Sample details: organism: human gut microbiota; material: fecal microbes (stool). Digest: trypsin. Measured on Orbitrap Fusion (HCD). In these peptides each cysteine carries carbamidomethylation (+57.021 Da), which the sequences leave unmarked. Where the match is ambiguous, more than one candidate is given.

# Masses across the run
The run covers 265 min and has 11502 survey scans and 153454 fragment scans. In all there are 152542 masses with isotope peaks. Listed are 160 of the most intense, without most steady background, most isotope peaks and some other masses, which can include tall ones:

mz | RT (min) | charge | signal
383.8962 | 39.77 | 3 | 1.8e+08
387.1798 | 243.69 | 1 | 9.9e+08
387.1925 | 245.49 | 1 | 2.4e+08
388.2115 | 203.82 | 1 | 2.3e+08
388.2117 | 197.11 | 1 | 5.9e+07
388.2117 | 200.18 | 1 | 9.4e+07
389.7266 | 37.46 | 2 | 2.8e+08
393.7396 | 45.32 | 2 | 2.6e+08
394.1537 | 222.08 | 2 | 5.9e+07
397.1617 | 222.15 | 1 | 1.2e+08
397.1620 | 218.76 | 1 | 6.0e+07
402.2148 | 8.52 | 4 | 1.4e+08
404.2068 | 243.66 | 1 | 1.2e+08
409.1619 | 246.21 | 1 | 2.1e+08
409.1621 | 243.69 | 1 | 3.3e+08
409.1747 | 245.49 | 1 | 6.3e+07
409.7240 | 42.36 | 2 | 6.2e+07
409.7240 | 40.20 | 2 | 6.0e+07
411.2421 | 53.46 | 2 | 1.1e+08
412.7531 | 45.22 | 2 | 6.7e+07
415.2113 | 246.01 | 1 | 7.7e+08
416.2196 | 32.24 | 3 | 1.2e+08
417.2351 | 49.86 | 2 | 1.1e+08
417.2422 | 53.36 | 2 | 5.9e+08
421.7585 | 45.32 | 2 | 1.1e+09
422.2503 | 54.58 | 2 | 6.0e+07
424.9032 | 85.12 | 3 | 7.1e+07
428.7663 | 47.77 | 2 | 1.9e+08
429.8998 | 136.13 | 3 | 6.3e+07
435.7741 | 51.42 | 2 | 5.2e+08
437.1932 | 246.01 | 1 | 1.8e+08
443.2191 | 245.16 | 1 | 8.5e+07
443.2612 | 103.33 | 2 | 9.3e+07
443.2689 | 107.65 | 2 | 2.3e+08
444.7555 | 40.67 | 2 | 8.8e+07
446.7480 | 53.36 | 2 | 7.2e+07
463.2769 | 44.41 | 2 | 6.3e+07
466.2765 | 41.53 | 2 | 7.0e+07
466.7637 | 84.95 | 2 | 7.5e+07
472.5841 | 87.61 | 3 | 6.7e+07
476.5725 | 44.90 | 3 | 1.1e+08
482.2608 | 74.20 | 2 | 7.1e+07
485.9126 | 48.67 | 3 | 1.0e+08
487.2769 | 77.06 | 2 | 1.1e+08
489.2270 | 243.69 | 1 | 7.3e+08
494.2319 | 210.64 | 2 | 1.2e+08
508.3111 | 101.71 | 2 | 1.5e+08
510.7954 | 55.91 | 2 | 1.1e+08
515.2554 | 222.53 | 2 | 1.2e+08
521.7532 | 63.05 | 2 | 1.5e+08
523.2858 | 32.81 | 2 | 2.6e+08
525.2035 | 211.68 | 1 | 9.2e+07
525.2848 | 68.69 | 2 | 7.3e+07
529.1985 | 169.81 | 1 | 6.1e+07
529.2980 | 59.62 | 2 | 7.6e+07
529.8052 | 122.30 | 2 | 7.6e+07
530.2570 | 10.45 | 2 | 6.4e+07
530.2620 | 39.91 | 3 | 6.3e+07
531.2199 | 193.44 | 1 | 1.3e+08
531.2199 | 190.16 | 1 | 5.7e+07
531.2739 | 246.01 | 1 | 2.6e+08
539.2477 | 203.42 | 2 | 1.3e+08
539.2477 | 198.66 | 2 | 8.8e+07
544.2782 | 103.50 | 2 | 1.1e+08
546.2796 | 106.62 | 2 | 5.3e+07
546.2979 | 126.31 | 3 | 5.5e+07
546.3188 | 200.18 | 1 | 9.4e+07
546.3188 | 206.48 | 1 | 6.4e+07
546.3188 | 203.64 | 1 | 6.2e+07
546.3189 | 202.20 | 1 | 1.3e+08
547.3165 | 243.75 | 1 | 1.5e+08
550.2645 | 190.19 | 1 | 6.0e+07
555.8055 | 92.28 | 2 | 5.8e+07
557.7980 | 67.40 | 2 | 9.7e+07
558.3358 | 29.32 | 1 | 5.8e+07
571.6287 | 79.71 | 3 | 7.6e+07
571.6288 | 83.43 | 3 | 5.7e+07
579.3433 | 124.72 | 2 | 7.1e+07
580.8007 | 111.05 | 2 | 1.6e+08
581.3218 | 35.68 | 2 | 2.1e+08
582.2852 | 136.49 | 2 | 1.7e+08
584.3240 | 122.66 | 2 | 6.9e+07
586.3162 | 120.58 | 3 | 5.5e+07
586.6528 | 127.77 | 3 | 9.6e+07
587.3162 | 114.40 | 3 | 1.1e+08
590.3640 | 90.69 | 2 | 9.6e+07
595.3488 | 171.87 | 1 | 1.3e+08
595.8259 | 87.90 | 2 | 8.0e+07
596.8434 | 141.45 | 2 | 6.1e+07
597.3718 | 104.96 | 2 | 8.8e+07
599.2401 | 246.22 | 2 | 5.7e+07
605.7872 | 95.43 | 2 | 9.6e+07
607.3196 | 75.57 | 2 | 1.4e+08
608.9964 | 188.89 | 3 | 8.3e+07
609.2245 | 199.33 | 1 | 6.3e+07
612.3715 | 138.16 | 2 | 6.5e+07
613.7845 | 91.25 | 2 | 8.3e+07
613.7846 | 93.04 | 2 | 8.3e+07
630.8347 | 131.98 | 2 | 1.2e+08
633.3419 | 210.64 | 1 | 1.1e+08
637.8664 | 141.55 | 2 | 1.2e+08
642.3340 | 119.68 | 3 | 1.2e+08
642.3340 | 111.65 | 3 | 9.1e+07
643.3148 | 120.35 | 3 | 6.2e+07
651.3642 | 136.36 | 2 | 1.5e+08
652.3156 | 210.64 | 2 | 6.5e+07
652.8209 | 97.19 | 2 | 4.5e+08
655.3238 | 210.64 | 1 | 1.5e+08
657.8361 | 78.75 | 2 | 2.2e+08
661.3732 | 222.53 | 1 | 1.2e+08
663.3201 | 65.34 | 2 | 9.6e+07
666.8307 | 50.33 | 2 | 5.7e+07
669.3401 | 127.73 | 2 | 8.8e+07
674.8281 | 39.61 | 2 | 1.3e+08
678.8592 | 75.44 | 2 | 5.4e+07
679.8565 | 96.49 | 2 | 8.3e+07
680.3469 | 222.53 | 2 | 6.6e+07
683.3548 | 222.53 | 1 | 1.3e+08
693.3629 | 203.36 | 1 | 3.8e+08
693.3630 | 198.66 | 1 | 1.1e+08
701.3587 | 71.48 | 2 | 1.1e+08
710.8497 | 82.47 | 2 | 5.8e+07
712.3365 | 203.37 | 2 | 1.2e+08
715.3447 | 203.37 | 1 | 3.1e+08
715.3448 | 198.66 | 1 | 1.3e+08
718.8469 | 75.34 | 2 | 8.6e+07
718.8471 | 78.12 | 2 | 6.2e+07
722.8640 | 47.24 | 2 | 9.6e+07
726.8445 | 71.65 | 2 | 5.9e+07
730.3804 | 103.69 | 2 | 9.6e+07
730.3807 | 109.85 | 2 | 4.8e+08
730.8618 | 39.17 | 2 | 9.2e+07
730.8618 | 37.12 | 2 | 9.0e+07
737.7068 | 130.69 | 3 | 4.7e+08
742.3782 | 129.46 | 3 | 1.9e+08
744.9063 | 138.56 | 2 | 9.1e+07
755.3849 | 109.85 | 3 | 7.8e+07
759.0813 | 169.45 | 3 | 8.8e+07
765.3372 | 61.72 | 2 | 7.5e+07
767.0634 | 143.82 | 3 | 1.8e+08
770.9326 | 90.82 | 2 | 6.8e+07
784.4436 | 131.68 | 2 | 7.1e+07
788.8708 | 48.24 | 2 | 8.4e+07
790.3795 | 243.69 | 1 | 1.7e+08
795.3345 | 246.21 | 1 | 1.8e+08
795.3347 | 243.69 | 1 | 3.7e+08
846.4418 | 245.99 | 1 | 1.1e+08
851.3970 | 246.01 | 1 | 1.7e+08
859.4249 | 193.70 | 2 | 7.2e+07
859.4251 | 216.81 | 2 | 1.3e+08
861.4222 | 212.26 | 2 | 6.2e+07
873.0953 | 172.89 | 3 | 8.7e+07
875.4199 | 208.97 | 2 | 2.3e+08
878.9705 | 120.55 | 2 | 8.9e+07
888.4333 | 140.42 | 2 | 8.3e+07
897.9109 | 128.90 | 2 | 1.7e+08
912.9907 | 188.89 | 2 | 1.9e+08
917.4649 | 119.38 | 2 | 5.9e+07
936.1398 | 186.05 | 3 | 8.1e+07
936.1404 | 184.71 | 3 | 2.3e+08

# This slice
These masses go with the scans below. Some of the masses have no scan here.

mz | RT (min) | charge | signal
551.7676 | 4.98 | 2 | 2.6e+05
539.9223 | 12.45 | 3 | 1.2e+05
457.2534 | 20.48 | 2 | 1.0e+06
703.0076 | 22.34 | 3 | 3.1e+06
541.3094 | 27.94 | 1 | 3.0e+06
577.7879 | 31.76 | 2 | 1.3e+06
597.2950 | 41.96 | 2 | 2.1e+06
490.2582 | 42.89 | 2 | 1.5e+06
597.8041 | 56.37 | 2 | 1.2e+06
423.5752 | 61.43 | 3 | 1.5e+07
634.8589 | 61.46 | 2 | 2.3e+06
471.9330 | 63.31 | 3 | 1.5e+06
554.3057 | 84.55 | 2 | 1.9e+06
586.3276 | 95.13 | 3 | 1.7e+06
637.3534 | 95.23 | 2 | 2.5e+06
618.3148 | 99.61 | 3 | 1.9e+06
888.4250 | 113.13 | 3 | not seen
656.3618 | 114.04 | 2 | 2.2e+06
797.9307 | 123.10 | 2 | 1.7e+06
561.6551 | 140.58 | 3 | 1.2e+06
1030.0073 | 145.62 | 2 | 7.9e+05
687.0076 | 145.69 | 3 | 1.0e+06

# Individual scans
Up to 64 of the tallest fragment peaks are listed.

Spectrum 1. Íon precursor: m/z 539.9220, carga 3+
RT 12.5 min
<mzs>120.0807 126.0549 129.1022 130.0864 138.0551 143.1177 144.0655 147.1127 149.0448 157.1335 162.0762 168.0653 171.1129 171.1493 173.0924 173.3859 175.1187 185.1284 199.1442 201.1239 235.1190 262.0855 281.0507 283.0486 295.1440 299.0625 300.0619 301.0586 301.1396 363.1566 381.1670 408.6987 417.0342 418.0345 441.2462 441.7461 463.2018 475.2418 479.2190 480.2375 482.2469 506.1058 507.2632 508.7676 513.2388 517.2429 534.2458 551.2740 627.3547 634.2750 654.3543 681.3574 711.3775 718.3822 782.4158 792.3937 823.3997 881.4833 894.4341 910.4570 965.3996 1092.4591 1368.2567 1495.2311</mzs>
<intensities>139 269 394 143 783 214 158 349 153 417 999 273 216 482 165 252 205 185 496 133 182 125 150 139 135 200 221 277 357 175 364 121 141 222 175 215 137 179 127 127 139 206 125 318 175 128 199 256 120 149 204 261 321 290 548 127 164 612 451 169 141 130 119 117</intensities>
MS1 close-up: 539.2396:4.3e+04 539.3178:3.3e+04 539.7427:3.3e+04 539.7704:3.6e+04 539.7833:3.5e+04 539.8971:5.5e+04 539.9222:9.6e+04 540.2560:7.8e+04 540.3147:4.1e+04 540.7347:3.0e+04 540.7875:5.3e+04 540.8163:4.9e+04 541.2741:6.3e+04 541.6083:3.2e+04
Rank 1: GWHVAPTNNQDNHK [0.85]; something unlisted [0.15]
Fragment annotation: y1-H2O (129.1022) | b3 (381.1670) | y1 (147.1127) | b5 (551.2740) | y9^2+ (534.2458) | y4 (513.2388) | b3-H2O (363.1566) | y1-NH3 (130.0864) | b4 (480.2375)
Looks chimeric with: VVVAGPVSSHK [z=2] - b2 (199.1442) | y6 (654.3543) | y7 (711.3775) | y8 (782.4158) | y9 (881.4833)

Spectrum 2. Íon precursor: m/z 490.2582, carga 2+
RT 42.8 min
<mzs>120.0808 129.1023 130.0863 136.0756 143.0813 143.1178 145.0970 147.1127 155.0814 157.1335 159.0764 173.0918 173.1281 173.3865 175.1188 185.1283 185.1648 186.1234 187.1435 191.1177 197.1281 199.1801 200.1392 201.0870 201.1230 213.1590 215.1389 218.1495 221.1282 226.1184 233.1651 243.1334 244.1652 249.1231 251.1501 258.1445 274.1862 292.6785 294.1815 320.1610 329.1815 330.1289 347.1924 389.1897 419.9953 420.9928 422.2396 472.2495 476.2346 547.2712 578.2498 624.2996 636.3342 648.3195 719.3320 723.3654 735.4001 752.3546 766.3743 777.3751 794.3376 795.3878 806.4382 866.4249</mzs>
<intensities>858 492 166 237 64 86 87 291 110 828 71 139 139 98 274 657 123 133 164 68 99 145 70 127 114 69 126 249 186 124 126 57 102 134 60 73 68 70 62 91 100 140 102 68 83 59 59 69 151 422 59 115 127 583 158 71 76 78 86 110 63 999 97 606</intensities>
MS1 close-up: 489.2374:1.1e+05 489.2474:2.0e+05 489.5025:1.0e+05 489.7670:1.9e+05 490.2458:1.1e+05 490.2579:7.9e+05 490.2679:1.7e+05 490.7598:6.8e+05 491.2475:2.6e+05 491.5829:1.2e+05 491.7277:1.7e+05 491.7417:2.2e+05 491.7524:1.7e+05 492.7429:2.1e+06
Rank 1: unassigned

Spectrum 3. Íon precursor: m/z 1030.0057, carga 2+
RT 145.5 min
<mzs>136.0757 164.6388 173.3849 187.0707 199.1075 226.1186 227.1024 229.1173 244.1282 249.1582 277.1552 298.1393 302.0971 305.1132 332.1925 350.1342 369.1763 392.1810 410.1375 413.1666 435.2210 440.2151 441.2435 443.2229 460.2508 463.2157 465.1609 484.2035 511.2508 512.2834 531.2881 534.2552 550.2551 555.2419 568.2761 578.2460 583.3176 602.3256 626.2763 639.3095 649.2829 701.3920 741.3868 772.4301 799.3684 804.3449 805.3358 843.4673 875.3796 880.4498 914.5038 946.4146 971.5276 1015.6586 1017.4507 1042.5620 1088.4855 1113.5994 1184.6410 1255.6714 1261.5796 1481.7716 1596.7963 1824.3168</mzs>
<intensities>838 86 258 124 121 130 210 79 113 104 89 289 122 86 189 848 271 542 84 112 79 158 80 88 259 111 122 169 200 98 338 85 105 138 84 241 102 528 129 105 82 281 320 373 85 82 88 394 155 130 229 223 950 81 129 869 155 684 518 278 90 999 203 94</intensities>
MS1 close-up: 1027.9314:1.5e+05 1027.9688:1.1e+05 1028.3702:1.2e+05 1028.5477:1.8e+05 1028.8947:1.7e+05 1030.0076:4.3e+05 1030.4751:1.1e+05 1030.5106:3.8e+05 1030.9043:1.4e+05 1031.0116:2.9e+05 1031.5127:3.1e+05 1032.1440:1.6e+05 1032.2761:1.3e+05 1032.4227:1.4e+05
Rank 1: GEYLDPEAAAAGAAAVAAQGQK [0.99]
Fragment annotation: y17 (1481.7716) | y11 (971.5276) | y12 (1042.5620) | b3 (350.1342) | immonium Y (136.0757) | y13 (1113.5994) | internal YLD (392.1810) | y6 (602.3256) | y14 (1184.6410) | y9 (843.4673) | y8 (772.4301) | y5 (531.2881) | y17^2+ (741.3868) | internal PEA (298.1393) | y7 (701.3920) | y15 (1255.6714) | internal PEAA (369.1763) | y4 (460.2508) | b5 (578.2460) | y10 (914.5038) | b9 (946.4146) | internal PE (227.1024) | y18 (1596.7963) | internal PEAAAA (511.2508) | y3 (332.1925) | internal PEAAA (440.2151) | b8 (875.3796) | b11 (1088.4855) | b10 (1017.4507) | b2 (187.0707) | internal PE-CO (199.1075) | internal DPEA (413.1666) | b4 (463.2157) | internal YL-CO (249.1582) | internal YL (277.1552) | y4-NH3 (443.2229) | b7 (804.3449) | internal LD (229.1173) | a4 (435.2210)

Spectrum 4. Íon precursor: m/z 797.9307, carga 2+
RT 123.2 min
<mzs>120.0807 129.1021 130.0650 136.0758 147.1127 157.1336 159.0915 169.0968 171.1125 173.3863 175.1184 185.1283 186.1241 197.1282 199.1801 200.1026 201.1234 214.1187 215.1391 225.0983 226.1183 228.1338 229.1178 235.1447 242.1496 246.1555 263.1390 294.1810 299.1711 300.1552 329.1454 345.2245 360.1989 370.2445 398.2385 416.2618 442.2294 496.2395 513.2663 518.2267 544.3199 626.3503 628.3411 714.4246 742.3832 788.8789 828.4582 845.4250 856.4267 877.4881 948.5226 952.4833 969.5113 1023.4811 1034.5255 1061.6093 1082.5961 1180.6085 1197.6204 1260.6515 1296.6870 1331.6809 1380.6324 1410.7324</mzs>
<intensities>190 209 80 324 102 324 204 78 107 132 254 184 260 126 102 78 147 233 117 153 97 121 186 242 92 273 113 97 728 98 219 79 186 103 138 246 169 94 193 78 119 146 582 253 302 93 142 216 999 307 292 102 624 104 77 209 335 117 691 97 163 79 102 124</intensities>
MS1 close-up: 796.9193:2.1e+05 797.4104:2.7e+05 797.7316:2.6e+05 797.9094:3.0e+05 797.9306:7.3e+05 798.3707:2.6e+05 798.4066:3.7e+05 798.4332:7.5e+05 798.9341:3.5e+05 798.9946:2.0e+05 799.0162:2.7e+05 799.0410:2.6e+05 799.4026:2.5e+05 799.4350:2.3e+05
Rank 1: QLGVEVPEAQQLQR [0.98]
Fragment annotation: b3 (299.1711) | y10 (1197.6204) | y8 (969.5113) | y1 (175.1184) | y3 (416.2618) | internal EAQ (329.1454) | y11 (1296.6870) | b6 (626.3503) | b4 (398.2385) | y4 (544.3199) | a4 (370.2445) | y8-NH3 (952.4833) | b2 (242.1496)

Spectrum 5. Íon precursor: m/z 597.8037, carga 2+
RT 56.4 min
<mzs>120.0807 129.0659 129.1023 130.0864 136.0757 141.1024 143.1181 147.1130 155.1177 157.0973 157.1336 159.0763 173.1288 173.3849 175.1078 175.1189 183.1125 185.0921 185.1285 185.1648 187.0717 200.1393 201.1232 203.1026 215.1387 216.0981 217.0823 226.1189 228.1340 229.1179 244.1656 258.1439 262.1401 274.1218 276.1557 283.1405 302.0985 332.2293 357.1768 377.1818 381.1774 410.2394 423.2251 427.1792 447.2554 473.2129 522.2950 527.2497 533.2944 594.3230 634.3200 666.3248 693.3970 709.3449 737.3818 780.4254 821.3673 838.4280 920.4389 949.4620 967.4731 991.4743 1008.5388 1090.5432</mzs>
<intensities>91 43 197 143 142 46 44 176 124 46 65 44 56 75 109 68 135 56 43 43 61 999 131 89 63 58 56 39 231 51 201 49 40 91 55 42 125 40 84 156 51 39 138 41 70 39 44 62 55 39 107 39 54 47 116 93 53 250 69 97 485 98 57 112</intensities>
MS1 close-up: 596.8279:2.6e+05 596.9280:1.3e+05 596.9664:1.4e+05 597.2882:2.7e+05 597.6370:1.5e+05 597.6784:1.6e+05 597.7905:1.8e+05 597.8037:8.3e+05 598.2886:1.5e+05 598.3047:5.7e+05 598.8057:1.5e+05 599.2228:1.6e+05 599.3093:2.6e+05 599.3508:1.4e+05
Rank 1: NIETSQVFEK [0.99]
Fragment annotation: a2 (200.1393) | y8 (967.4731) | y7 (838.4280) | b2 (228.1340) | y1-H2O (129.1023) | y1 (147.1130) | y1-NH3 (130.0864) | y3 (423.2251) | y6 (737.3818) | y8-H2O (949.4620) | immonium F (120.0807) | b3 (357.1768) | b5-H2O (527.2497) | internal SQ (216.0981) | y2 (276.1557) | y2-H2O (258.1439) | y4 (522.2950)

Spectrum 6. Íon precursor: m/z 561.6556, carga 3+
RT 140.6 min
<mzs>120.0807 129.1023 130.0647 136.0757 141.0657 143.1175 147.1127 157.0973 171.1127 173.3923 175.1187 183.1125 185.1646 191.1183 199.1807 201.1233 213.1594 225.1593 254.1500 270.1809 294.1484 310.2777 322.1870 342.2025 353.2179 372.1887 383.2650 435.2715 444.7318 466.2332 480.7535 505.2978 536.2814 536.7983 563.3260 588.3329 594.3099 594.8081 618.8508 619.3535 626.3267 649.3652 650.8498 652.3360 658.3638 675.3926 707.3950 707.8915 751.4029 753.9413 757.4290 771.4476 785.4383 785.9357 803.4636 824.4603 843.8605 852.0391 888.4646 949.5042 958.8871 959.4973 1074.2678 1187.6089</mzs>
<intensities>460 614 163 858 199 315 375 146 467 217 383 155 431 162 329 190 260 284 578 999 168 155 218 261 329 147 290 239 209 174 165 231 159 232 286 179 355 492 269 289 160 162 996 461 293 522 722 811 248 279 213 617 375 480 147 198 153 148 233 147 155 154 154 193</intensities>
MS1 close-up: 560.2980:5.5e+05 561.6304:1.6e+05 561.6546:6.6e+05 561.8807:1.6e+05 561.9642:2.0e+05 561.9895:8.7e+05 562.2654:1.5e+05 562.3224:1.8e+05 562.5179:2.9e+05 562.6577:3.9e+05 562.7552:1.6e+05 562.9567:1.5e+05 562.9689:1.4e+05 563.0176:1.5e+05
Rank 1: LGVLIDLAHVSVATM(+15.99)K [0.99]
Fragment annotation: b3 (270.1809) | y12^2+ (650.8498) | y13^2+ iso1 (707.8915) | y13^2+ (707.3950) | y1-H2O (129.1023) | y13-CH4SO^2+ (675.3926) | y11^2+ iso1 (594.8081) | y15^2+ iso1 (785.9357) | b2 (171.1127) | y6 (652.3360) | y1 (147.1127) | y15^2+ (785.4383) | y11^2+ (594.3099) | a2 (143.1175) | b4 (383.2650) | y12-CH4SO^2+ iso1 (619.3535) | y12-CH4SO^2+ (618.8508) | internal LID (342.2025) | y7 (751.4029) | y8 (888.4646) | y10^2+ (536.7983) | internal LAH (322.1870) | y8^2+ (444.7318) | y8-CH4SO (824.4603) | y11 (1187.6089) | y6-CH4SO (588.3329) | y4 (466.2332) | y2 (294.1484) | y9 (959.4973)

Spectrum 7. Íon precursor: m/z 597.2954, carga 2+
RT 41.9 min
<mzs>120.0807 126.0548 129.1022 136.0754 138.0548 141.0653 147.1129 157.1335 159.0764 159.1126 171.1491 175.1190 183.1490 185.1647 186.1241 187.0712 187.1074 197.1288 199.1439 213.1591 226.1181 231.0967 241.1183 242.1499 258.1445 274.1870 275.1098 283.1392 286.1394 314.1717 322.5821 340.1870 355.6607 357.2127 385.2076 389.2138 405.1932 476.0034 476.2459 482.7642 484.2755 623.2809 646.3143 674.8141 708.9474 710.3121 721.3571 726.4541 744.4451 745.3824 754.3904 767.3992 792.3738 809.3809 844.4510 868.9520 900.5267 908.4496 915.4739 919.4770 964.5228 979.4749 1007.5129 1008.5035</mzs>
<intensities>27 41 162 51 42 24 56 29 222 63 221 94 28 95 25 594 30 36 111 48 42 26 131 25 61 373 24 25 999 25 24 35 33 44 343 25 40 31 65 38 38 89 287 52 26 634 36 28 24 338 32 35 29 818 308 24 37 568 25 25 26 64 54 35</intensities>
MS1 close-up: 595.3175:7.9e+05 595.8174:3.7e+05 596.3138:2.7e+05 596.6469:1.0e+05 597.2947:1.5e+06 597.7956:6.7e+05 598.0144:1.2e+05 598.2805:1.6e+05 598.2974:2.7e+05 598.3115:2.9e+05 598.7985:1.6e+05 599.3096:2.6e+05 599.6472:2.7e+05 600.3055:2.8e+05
Rank 1: DAVVVSM(+15.99)SDVR [0.99]
Fragment annotation: b3 (286.1394) | y7 (809.3809) | y6 (710.3121) | b2 (187.0712) | y8 (908.4496) | y2 (274.1870) | b4 (385.2076) | y7-CH4SO (745.3824) | y8-CH4SO (844.4510) | y6-CH4SO (646.3143) | a2 (159.0764) | internal VV-CO (171.1491) | internal VV (199.1439) | y1 (175.1190) | y5 (623.2809) | y4 (476.2459) | internal VS-CO (159.1126) | a3 (258.1445) | y9 (1007.5129) | a4 (357.2127) | y7^2+ (405.1932) | b5 (484.2755) | y6^2+ (355.6607) | internal VS (187.1074) | y3 (389.2138)

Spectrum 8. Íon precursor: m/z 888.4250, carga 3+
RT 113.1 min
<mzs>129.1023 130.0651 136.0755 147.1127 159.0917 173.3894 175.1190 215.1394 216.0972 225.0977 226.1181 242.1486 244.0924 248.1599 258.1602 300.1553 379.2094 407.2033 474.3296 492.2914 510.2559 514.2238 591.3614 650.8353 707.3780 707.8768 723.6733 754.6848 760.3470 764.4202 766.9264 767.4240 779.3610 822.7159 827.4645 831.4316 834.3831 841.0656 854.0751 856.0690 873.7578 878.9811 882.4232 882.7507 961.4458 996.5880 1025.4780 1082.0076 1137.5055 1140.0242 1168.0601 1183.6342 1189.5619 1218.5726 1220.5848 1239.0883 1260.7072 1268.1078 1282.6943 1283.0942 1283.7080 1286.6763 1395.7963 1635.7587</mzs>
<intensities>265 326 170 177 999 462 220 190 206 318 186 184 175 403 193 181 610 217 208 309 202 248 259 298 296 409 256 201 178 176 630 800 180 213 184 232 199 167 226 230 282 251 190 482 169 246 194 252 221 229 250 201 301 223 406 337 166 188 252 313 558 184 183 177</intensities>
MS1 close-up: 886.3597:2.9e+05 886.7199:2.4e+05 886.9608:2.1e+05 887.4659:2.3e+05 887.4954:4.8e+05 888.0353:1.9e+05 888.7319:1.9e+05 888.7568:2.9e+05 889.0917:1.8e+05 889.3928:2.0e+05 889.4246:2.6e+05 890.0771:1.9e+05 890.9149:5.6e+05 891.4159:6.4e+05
Rank 1: no reliable match

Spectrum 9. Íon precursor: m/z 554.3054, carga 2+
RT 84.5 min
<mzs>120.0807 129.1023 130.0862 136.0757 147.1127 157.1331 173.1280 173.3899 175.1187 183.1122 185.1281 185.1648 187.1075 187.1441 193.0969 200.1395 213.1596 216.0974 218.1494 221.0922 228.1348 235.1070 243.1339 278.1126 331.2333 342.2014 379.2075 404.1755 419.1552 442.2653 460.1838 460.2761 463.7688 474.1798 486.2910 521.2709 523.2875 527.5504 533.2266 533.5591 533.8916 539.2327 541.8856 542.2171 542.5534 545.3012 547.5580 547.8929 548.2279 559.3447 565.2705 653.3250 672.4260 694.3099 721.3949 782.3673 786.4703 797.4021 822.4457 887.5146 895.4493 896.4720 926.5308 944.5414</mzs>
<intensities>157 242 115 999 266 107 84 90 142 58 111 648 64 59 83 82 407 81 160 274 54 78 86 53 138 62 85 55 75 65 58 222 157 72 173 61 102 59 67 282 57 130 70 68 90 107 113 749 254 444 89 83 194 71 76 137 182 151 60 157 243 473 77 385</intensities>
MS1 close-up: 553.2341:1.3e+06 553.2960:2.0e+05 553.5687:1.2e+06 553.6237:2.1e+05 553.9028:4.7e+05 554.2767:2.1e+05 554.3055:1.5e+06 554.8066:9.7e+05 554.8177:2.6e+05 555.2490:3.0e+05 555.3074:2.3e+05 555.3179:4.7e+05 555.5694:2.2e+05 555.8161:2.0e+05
Rank 1: unknown

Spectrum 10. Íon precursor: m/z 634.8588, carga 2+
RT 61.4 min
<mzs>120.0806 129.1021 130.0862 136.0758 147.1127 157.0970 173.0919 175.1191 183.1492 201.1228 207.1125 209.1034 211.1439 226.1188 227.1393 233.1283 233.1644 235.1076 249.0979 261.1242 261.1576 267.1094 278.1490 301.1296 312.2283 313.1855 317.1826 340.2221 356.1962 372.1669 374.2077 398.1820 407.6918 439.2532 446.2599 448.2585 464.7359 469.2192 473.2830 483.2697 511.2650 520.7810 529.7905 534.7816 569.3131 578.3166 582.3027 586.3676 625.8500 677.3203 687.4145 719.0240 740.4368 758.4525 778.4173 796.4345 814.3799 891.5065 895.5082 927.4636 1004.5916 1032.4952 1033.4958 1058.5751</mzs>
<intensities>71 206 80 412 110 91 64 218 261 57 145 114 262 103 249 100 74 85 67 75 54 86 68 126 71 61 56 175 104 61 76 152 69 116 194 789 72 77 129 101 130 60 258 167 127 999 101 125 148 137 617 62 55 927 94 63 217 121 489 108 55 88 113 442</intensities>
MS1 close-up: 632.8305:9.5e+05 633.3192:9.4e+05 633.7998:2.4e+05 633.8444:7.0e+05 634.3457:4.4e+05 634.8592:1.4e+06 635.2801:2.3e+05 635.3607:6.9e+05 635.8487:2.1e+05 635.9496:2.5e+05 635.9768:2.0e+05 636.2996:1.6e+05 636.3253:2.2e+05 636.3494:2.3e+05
Rank 1: LPYHATLGIQR [0.99]
Fragment annotation: y10^2+ (578.3166) | y7 (758.4525) | y8^2+ (448.2585) | y6 (687.4145) | y8 (895.5082) | y9 (1058.5751) | immonium Y (136.0758) | b2 (211.1439) | a2 (183.1492) | y9^2+ (529.7905) | y1 (175.1191) | internal PYH (398.1820) | precursor-H2O^2+ (625.8500) | b4 (511.2650) | y4 (473.2830) | y10-H2O^2+ (569.3131) | internal YH (301.1296) | y5 (586.3676) | y8-H2O^2+ (439.2532) | internal HA (209.1034) | b3-H2O (356.1962) | b5 (582.3027) | a4 (483.2697) | internal PY-CO (233.1283) | b7-H2O (778.4173) | internal PYHA (469.2192) | b3 (374.2077) | internal PY (261.1242) | internal AT (173.0919) | b7 (796.4345) | internal YHA (372.1669) | y9-H2O^2+ (520.7810) | y7-H2O (740.4368)

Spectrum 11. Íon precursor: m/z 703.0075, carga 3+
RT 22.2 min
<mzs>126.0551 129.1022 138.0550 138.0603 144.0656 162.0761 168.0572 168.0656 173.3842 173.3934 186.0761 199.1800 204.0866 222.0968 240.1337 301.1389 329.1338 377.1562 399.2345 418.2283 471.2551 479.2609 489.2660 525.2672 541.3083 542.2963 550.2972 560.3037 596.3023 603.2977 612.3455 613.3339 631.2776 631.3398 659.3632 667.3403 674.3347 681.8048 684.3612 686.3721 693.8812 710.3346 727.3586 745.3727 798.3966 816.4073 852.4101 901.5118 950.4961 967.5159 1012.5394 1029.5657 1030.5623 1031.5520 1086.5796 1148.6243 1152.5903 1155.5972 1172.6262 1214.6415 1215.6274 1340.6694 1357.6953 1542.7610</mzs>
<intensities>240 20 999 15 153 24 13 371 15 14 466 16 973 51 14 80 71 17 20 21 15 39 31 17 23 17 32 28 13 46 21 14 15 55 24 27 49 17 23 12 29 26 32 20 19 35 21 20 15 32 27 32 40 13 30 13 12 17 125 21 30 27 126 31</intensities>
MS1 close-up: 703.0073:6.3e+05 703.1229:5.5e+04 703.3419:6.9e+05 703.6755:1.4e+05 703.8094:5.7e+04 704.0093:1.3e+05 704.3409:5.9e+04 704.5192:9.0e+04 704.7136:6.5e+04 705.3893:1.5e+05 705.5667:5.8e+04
Rank 1: no reliable match

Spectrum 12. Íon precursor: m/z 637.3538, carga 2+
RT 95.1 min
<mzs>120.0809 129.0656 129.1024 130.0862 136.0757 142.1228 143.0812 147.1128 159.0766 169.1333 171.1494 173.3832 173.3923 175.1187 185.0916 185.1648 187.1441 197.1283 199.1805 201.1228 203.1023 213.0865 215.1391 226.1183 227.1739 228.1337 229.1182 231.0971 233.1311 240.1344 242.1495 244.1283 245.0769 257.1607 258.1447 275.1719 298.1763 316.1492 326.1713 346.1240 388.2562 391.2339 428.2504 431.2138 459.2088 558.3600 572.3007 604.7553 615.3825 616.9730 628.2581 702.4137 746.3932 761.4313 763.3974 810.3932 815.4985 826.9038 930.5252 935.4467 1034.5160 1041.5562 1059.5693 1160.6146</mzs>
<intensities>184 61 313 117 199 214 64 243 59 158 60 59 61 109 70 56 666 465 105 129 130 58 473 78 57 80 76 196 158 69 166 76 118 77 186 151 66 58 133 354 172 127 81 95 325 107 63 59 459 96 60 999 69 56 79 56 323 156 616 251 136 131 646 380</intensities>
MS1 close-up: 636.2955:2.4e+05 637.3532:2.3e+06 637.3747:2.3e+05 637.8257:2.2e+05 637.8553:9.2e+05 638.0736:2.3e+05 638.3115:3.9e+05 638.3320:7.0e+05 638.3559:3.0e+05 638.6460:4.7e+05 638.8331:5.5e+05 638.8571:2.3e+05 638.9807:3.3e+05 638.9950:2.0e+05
Rank 1: ITEDLSGGLLQK [0.99]
Fragment annotation: y7 (702.4137) | a2 (187.1441) | y10 (1059.5693) | y9 (930.5252) | b2 (215.1391) | b2-H2O (197.1283) | y6 (615.3825) | y11 (1160.6146) | internal TED (346.1240) | b4 (459.2088) | y8 (815.4985) | y1-H2O (129.1024) | y1 (147.1128) | internal TE (231.0971) | y2-NH3 (258.1447) | y3 (388.2562) | y2 (275.1719) | b3-H2O (326.1713) | y10-H2O (1041.5562) | internal TE-CO (203.1023) | internal LS (201.1228) | internal ED (245.0769) | y1-NH3 (130.0862) | y5 (558.3600) | internal LL-CO (199.1805) | a4 (431.2138) | internal GGL (228.1337) | y2-H2O (257.1607) | internal DL (229.1182) | internal TE-H2O (213.0865) | internal DLS (316.1492) | internal LL (227.1739)
Looks chimeric with: AAVVGDTVGDPFK [z=2] - b2 (143.0812) | b3 (242.1495) | y3 (391.2339) | y7 (763.3974) | y9 (935.4467) | y10 (1034.5160)

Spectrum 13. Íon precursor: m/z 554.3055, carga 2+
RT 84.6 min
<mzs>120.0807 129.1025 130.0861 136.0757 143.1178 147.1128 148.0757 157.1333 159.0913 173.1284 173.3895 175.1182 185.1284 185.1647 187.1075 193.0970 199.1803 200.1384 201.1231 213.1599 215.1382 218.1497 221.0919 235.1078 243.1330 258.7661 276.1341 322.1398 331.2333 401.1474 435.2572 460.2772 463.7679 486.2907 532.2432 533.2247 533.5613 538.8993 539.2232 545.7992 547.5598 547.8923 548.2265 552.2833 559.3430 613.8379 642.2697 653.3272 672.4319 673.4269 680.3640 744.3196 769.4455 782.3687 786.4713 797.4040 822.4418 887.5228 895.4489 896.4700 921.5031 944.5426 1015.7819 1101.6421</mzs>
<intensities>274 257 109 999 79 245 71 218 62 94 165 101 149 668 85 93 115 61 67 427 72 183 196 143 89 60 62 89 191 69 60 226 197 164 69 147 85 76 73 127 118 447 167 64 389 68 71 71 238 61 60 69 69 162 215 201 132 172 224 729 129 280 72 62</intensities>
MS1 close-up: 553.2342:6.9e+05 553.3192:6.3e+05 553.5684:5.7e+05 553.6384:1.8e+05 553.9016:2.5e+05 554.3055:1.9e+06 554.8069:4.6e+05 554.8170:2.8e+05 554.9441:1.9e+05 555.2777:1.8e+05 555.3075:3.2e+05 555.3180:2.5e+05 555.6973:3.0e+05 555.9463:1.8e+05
Rank 1: none found

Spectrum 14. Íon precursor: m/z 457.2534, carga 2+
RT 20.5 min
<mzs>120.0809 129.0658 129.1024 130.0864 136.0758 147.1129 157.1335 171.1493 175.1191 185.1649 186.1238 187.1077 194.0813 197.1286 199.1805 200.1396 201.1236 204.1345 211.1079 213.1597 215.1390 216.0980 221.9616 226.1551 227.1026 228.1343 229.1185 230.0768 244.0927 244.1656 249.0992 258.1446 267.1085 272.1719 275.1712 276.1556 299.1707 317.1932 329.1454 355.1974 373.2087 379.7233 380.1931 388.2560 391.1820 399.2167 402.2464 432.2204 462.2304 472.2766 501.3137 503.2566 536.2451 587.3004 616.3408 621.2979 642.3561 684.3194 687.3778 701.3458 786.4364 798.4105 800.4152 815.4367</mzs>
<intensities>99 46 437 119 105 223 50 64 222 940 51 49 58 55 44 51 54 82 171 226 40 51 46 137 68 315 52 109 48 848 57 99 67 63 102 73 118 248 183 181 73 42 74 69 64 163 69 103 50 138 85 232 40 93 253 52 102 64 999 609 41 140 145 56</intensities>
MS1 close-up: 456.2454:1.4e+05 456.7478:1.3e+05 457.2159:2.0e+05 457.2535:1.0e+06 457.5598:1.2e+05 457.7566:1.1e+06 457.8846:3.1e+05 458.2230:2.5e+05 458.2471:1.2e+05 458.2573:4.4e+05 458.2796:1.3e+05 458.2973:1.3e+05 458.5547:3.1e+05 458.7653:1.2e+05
Rank 1: LVNDVEPK [0.99]
Fragment annotation: a2 (185.1649) | y2 (244.1656) | y6 (701.3458) | y1-H2O (129.1024) | b2 (213.1597) | y1 (147.1129) | internal VND (329.1454) | y3-H2O (355.1974) | y7 (800.4152) | y4 (472.2766) | y2-H2O (226.1551) | y1-NH3 (130.0864) | y5 (587.3004) | y3 (373.2087) | y6-NH3 (684.3194)

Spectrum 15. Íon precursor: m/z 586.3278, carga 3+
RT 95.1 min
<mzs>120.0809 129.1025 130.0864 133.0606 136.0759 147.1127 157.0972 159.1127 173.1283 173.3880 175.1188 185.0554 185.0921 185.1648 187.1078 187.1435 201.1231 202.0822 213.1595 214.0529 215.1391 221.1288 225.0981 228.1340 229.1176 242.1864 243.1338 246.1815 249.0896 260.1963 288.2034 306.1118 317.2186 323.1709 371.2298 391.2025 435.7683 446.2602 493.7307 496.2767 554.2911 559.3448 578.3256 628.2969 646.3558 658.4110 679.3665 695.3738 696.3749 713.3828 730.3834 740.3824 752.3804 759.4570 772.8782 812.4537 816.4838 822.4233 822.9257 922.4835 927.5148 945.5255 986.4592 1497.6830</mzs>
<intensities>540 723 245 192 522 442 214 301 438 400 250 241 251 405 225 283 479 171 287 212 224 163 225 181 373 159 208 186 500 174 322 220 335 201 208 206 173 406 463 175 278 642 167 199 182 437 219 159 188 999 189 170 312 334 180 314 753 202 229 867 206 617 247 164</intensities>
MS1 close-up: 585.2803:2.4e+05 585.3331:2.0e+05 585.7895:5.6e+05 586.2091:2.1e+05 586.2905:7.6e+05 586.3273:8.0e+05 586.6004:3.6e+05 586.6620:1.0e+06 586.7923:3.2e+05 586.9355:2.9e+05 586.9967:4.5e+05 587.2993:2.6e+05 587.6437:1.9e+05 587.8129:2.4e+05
Rank 1: IKEADGVVEGTVIEAVK [0.99]
Fragment annotation: b7 (713.3828) | y8 (816.4838) | y1-H2O (129.1025) | y5 (559.3448) | y9 (945.5255) | y1 (147.1127) | y6 (658.4110) | y4 (446.2602) | y3 (317.2186) | y7 (759.4570) | b8 (812.4537) | y3^2+ (159.1127) | y1-NH3 (130.0864) | b3 (371.2298) | y9-H2O (927.5148) | y2 (246.1815) | b7-H2O (695.3738) | b2 (242.1864)

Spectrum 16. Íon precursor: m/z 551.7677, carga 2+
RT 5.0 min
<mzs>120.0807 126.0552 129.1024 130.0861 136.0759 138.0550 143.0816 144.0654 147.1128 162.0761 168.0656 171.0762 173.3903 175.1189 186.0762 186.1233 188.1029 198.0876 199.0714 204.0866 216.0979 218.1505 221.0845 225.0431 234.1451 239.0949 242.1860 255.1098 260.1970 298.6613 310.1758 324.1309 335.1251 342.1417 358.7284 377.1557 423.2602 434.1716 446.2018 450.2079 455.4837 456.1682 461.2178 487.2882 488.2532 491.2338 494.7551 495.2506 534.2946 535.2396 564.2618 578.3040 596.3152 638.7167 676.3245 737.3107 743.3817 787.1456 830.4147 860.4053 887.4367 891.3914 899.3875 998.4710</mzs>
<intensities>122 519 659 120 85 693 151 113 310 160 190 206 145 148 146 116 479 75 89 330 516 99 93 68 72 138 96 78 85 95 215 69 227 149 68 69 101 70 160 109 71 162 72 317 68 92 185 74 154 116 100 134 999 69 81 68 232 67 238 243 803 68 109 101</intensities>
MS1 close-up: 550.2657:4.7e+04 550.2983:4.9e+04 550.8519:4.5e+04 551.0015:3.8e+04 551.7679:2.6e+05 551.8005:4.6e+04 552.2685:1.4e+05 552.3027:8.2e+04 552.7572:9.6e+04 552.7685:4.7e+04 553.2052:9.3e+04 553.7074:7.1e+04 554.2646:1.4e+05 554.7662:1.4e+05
Rank 1: NTGSFPSGHAK [0.99]
Fragment annotation: y6 (596.3152) | y9 (887.4367) | y1-H2O (129.1024) | b2 (216.0979) | a2 (188.1029) | y1 (147.1128) | y8 (830.4147) | y7 (743.3817) | b4-H2O (342.1417) | y6-H2O (578.3040) | immonium F (120.0807) | y1-NH3 (130.0861) | internal PSGHA (450.2079) | y2 (218.1505) | y6^2+ (298.6613) | b2-NH3 (199.0714) | b3-H2O (255.1098) | b2-H2O (198.0876)

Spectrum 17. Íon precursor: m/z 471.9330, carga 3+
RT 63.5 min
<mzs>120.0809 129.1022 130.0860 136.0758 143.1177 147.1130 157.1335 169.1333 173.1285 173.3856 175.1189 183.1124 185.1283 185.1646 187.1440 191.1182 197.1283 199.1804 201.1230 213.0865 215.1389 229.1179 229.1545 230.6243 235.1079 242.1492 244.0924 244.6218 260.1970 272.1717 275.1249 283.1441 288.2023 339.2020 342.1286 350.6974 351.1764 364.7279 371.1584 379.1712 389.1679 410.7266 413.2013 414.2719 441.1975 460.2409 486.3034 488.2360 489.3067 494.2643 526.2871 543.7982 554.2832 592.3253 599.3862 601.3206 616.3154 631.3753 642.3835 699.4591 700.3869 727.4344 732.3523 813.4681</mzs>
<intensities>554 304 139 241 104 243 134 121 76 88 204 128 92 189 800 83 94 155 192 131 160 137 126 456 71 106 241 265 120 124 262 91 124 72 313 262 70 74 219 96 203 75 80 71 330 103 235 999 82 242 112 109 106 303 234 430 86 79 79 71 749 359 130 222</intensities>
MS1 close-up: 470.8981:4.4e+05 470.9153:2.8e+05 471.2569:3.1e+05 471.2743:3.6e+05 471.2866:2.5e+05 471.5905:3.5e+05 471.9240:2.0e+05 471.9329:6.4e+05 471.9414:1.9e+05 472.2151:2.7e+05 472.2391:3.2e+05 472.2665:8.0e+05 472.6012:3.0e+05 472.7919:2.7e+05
Rank 1: HHNVILPDEVLK [0.99]
Fragment annotation: b4 (488.2360) | y6 (700.3869) | b5 (601.3206) | internal PDEV (441.1975) | internal PDE (342.1286) | y1-H2O (129.1022) | b4^2+ (244.6218) | b2 (275.1249) | y6^2+ (350.6974) | y1 (147.1130) | y7 (813.4681) | b3-H2O (371.1584) | b3 (389.1679) | y1-NH3 (130.0860) | y2 (260.1970) | internal PDEVL (554.2832) | a4 (460.2409) | internal HNV (351.1764)

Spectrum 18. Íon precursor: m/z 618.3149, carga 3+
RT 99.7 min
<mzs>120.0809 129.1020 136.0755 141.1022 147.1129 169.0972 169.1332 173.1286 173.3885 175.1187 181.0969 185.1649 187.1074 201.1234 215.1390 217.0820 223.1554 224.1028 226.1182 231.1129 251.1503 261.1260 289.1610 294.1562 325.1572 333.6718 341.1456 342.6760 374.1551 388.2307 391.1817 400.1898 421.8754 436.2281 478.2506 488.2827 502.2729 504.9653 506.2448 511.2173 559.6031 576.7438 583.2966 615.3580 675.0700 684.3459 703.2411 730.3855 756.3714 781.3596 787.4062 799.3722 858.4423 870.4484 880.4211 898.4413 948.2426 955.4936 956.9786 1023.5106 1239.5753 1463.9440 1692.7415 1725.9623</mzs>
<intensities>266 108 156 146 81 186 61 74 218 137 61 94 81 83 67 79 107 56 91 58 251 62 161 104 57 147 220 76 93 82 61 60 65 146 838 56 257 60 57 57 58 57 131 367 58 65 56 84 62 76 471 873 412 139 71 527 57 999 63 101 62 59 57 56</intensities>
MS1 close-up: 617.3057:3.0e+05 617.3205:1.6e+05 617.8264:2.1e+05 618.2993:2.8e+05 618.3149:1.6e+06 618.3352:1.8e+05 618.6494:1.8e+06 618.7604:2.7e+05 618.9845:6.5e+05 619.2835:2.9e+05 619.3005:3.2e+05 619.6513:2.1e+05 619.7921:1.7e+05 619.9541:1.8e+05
Rank 1: HIGQFTDVPAGDINVGGR [0.99]
Fragment annotation: y10 (955.4936) | b7 (799.3722) | y10^2+ (478.2506) | b8 (898.4413) | y8 (787.4062) | y9 (858.4423) | y6 (615.3580) | immonium F (120.0809) | y5 (502.2729) | b2 (251.1503) | internal PAGD (341.1456) | internal PA (169.0972) | y3 (289.1610) | b6-H2O^2+ (333.6718) | internal PA-CO (141.1022) | b4 (436.2281) | a8 (870.4484) | y1 (175.1187) | b5 (583.2966) | a2 (223.1554) | internal PAG (226.1182) | y7 (730.3855) | y4 (388.2307) | internal TD (217.0820) | b7-H2O (781.3596) | b6^2+ (342.6760) | b6 (684.3459) | b7-H2O^2+ (391.1817) | b7^2+ (400.1898)

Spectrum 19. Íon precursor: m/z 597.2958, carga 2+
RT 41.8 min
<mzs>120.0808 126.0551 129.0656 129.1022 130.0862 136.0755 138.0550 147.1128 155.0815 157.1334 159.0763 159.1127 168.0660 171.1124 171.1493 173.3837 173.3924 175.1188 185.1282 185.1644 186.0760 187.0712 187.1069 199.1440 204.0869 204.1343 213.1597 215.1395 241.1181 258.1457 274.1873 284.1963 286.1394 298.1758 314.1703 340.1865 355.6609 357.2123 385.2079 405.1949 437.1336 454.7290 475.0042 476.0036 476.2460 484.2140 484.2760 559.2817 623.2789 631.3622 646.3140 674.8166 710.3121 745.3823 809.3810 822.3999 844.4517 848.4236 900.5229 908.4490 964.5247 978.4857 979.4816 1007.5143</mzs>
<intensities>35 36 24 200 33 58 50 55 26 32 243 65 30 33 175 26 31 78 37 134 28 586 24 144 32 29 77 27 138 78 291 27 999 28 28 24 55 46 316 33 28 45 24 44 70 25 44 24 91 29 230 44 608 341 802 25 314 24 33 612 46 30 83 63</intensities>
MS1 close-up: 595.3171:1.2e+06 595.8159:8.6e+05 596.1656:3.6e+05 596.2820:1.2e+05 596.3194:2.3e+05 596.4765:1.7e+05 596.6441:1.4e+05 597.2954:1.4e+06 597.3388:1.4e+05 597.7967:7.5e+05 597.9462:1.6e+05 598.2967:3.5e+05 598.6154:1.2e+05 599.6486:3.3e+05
The same precursor as scan 7 and at about the same time. Shared peaks include scan 7's y4, y5, y6, y6^2+, y7, y7^2+, y8 and y9.
Rank 1: DAVVVSM(+15.99)SDVR [0.99]
Fragment annotation: b3 (286.1394) | y7 (809.3810) | y8 (908.4490) | y6 (710.3121) | b2 (187.0712) | y7-CH4SO (745.3823) | b4 (385.2079) | y8-CH4SO (844.4517) | y2 (274.1873) | a2 (159.0763) | y6-CH4SO (646.3140) | internal VV-CO (171.1493) | internal VV (199.1440) | y5 (623.2789) | a3 (258.1457) | y1 (175.1188) | y4 (476.2460) | internal VS-CO (159.1127) | y9 (1007.5143) | y6^2+ (355.6609) | a4 (357.2123) | y8^2+ (454.7290) | b5 (484.2760) | internal AV (171.1124) | y7^2+ (405.1949) | internal SM(+15.99)SD (437.1336) | y5-CH4SO (559.2817) | internal VS (187.1069)

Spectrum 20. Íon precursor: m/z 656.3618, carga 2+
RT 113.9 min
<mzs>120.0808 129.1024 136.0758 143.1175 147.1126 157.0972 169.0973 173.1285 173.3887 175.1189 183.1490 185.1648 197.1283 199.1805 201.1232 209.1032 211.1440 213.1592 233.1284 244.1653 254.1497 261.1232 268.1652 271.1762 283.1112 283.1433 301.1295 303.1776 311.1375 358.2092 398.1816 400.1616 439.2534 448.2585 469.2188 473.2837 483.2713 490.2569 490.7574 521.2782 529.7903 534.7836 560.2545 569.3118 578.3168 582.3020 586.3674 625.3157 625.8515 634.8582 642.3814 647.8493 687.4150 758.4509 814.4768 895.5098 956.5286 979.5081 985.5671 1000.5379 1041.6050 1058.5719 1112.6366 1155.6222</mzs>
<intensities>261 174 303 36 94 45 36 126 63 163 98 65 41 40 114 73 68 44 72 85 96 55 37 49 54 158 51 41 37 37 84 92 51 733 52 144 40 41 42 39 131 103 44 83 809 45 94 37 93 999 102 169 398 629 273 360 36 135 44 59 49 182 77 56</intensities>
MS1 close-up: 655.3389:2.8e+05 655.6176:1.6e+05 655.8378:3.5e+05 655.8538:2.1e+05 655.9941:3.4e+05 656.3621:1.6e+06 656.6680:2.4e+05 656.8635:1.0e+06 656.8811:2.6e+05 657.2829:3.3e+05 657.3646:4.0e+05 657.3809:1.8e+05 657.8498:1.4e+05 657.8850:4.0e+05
Against scan 10, the neutral mass is about 43.01 Da heavier. The peaks in common include that scan's y5, y6, y7, y8, y8^2+, y9, y9^2+ and y10^2+. Shifted by that mass: that scan's b2 to 254.1497.
Rank 1: (+43.01)-LPYHATLGIQR [0.85]; something unlisted [0.15]
Fragment annotation: y10^2+ (578.3168) | y8^2+ (448.2585) | y7 (758.4509) | y6 (687.4150) | y8 (895.5098) | immonium Y (136.0758) | y9 (1058.5719) | a1 (129.1024) | precursor-NH3^2+ (647.8493) | y1 (175.1189) | y4 (473.2837) | y9^2+ (529.7903) | b2 (254.1497) | y5 (586.3674) | internal PYH (398.1816) | b10^2+ (569.3118) | internal HA (209.1032) | internal PY-CO (233.1284) | y10 (1155.6222) | internal PY (261.1232) | internal PYHA (469.2188) | y8-H2O^2+ (439.2534) | internal YH (301.1295) | b1 (157.0972) | y2 (303.1776) | y9-NH3^2+ (521.2782)

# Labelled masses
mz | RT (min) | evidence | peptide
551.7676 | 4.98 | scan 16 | NTGSFPSGHAK
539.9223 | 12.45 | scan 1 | GWHVAPTNNQDNHK
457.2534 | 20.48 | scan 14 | LVNDVEPK
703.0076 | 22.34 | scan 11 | no label
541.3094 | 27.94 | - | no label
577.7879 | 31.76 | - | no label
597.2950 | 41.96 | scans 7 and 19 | DAVVVSM(+15.99)SDVR
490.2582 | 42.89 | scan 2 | no label
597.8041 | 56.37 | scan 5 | NIETSQVFEK
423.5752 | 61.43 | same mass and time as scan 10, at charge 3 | LPYHATLGIQR
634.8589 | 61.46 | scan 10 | LPYHATLGIQR
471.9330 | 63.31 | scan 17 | HHNVILPDEVLK
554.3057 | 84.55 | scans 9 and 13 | no label
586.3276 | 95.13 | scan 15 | IKEADGVVEGTVIEAVK
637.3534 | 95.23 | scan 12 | ITEDLSGGLLQK
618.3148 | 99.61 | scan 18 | HIGQFTDVPAGDINVGGR
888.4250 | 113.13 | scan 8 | no label
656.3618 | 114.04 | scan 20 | (+43.01)-LPYHATLGIQR
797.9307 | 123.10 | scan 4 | QLGVEVPEAQQLQR
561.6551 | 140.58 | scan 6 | LGVLIDLAHVSVATM(+15.99)K
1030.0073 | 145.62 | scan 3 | GEYLDPEAAAAGAAAVAAQGQK
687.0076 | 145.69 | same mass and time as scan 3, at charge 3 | GEYLDPEAAAAGAAAVAAQGQK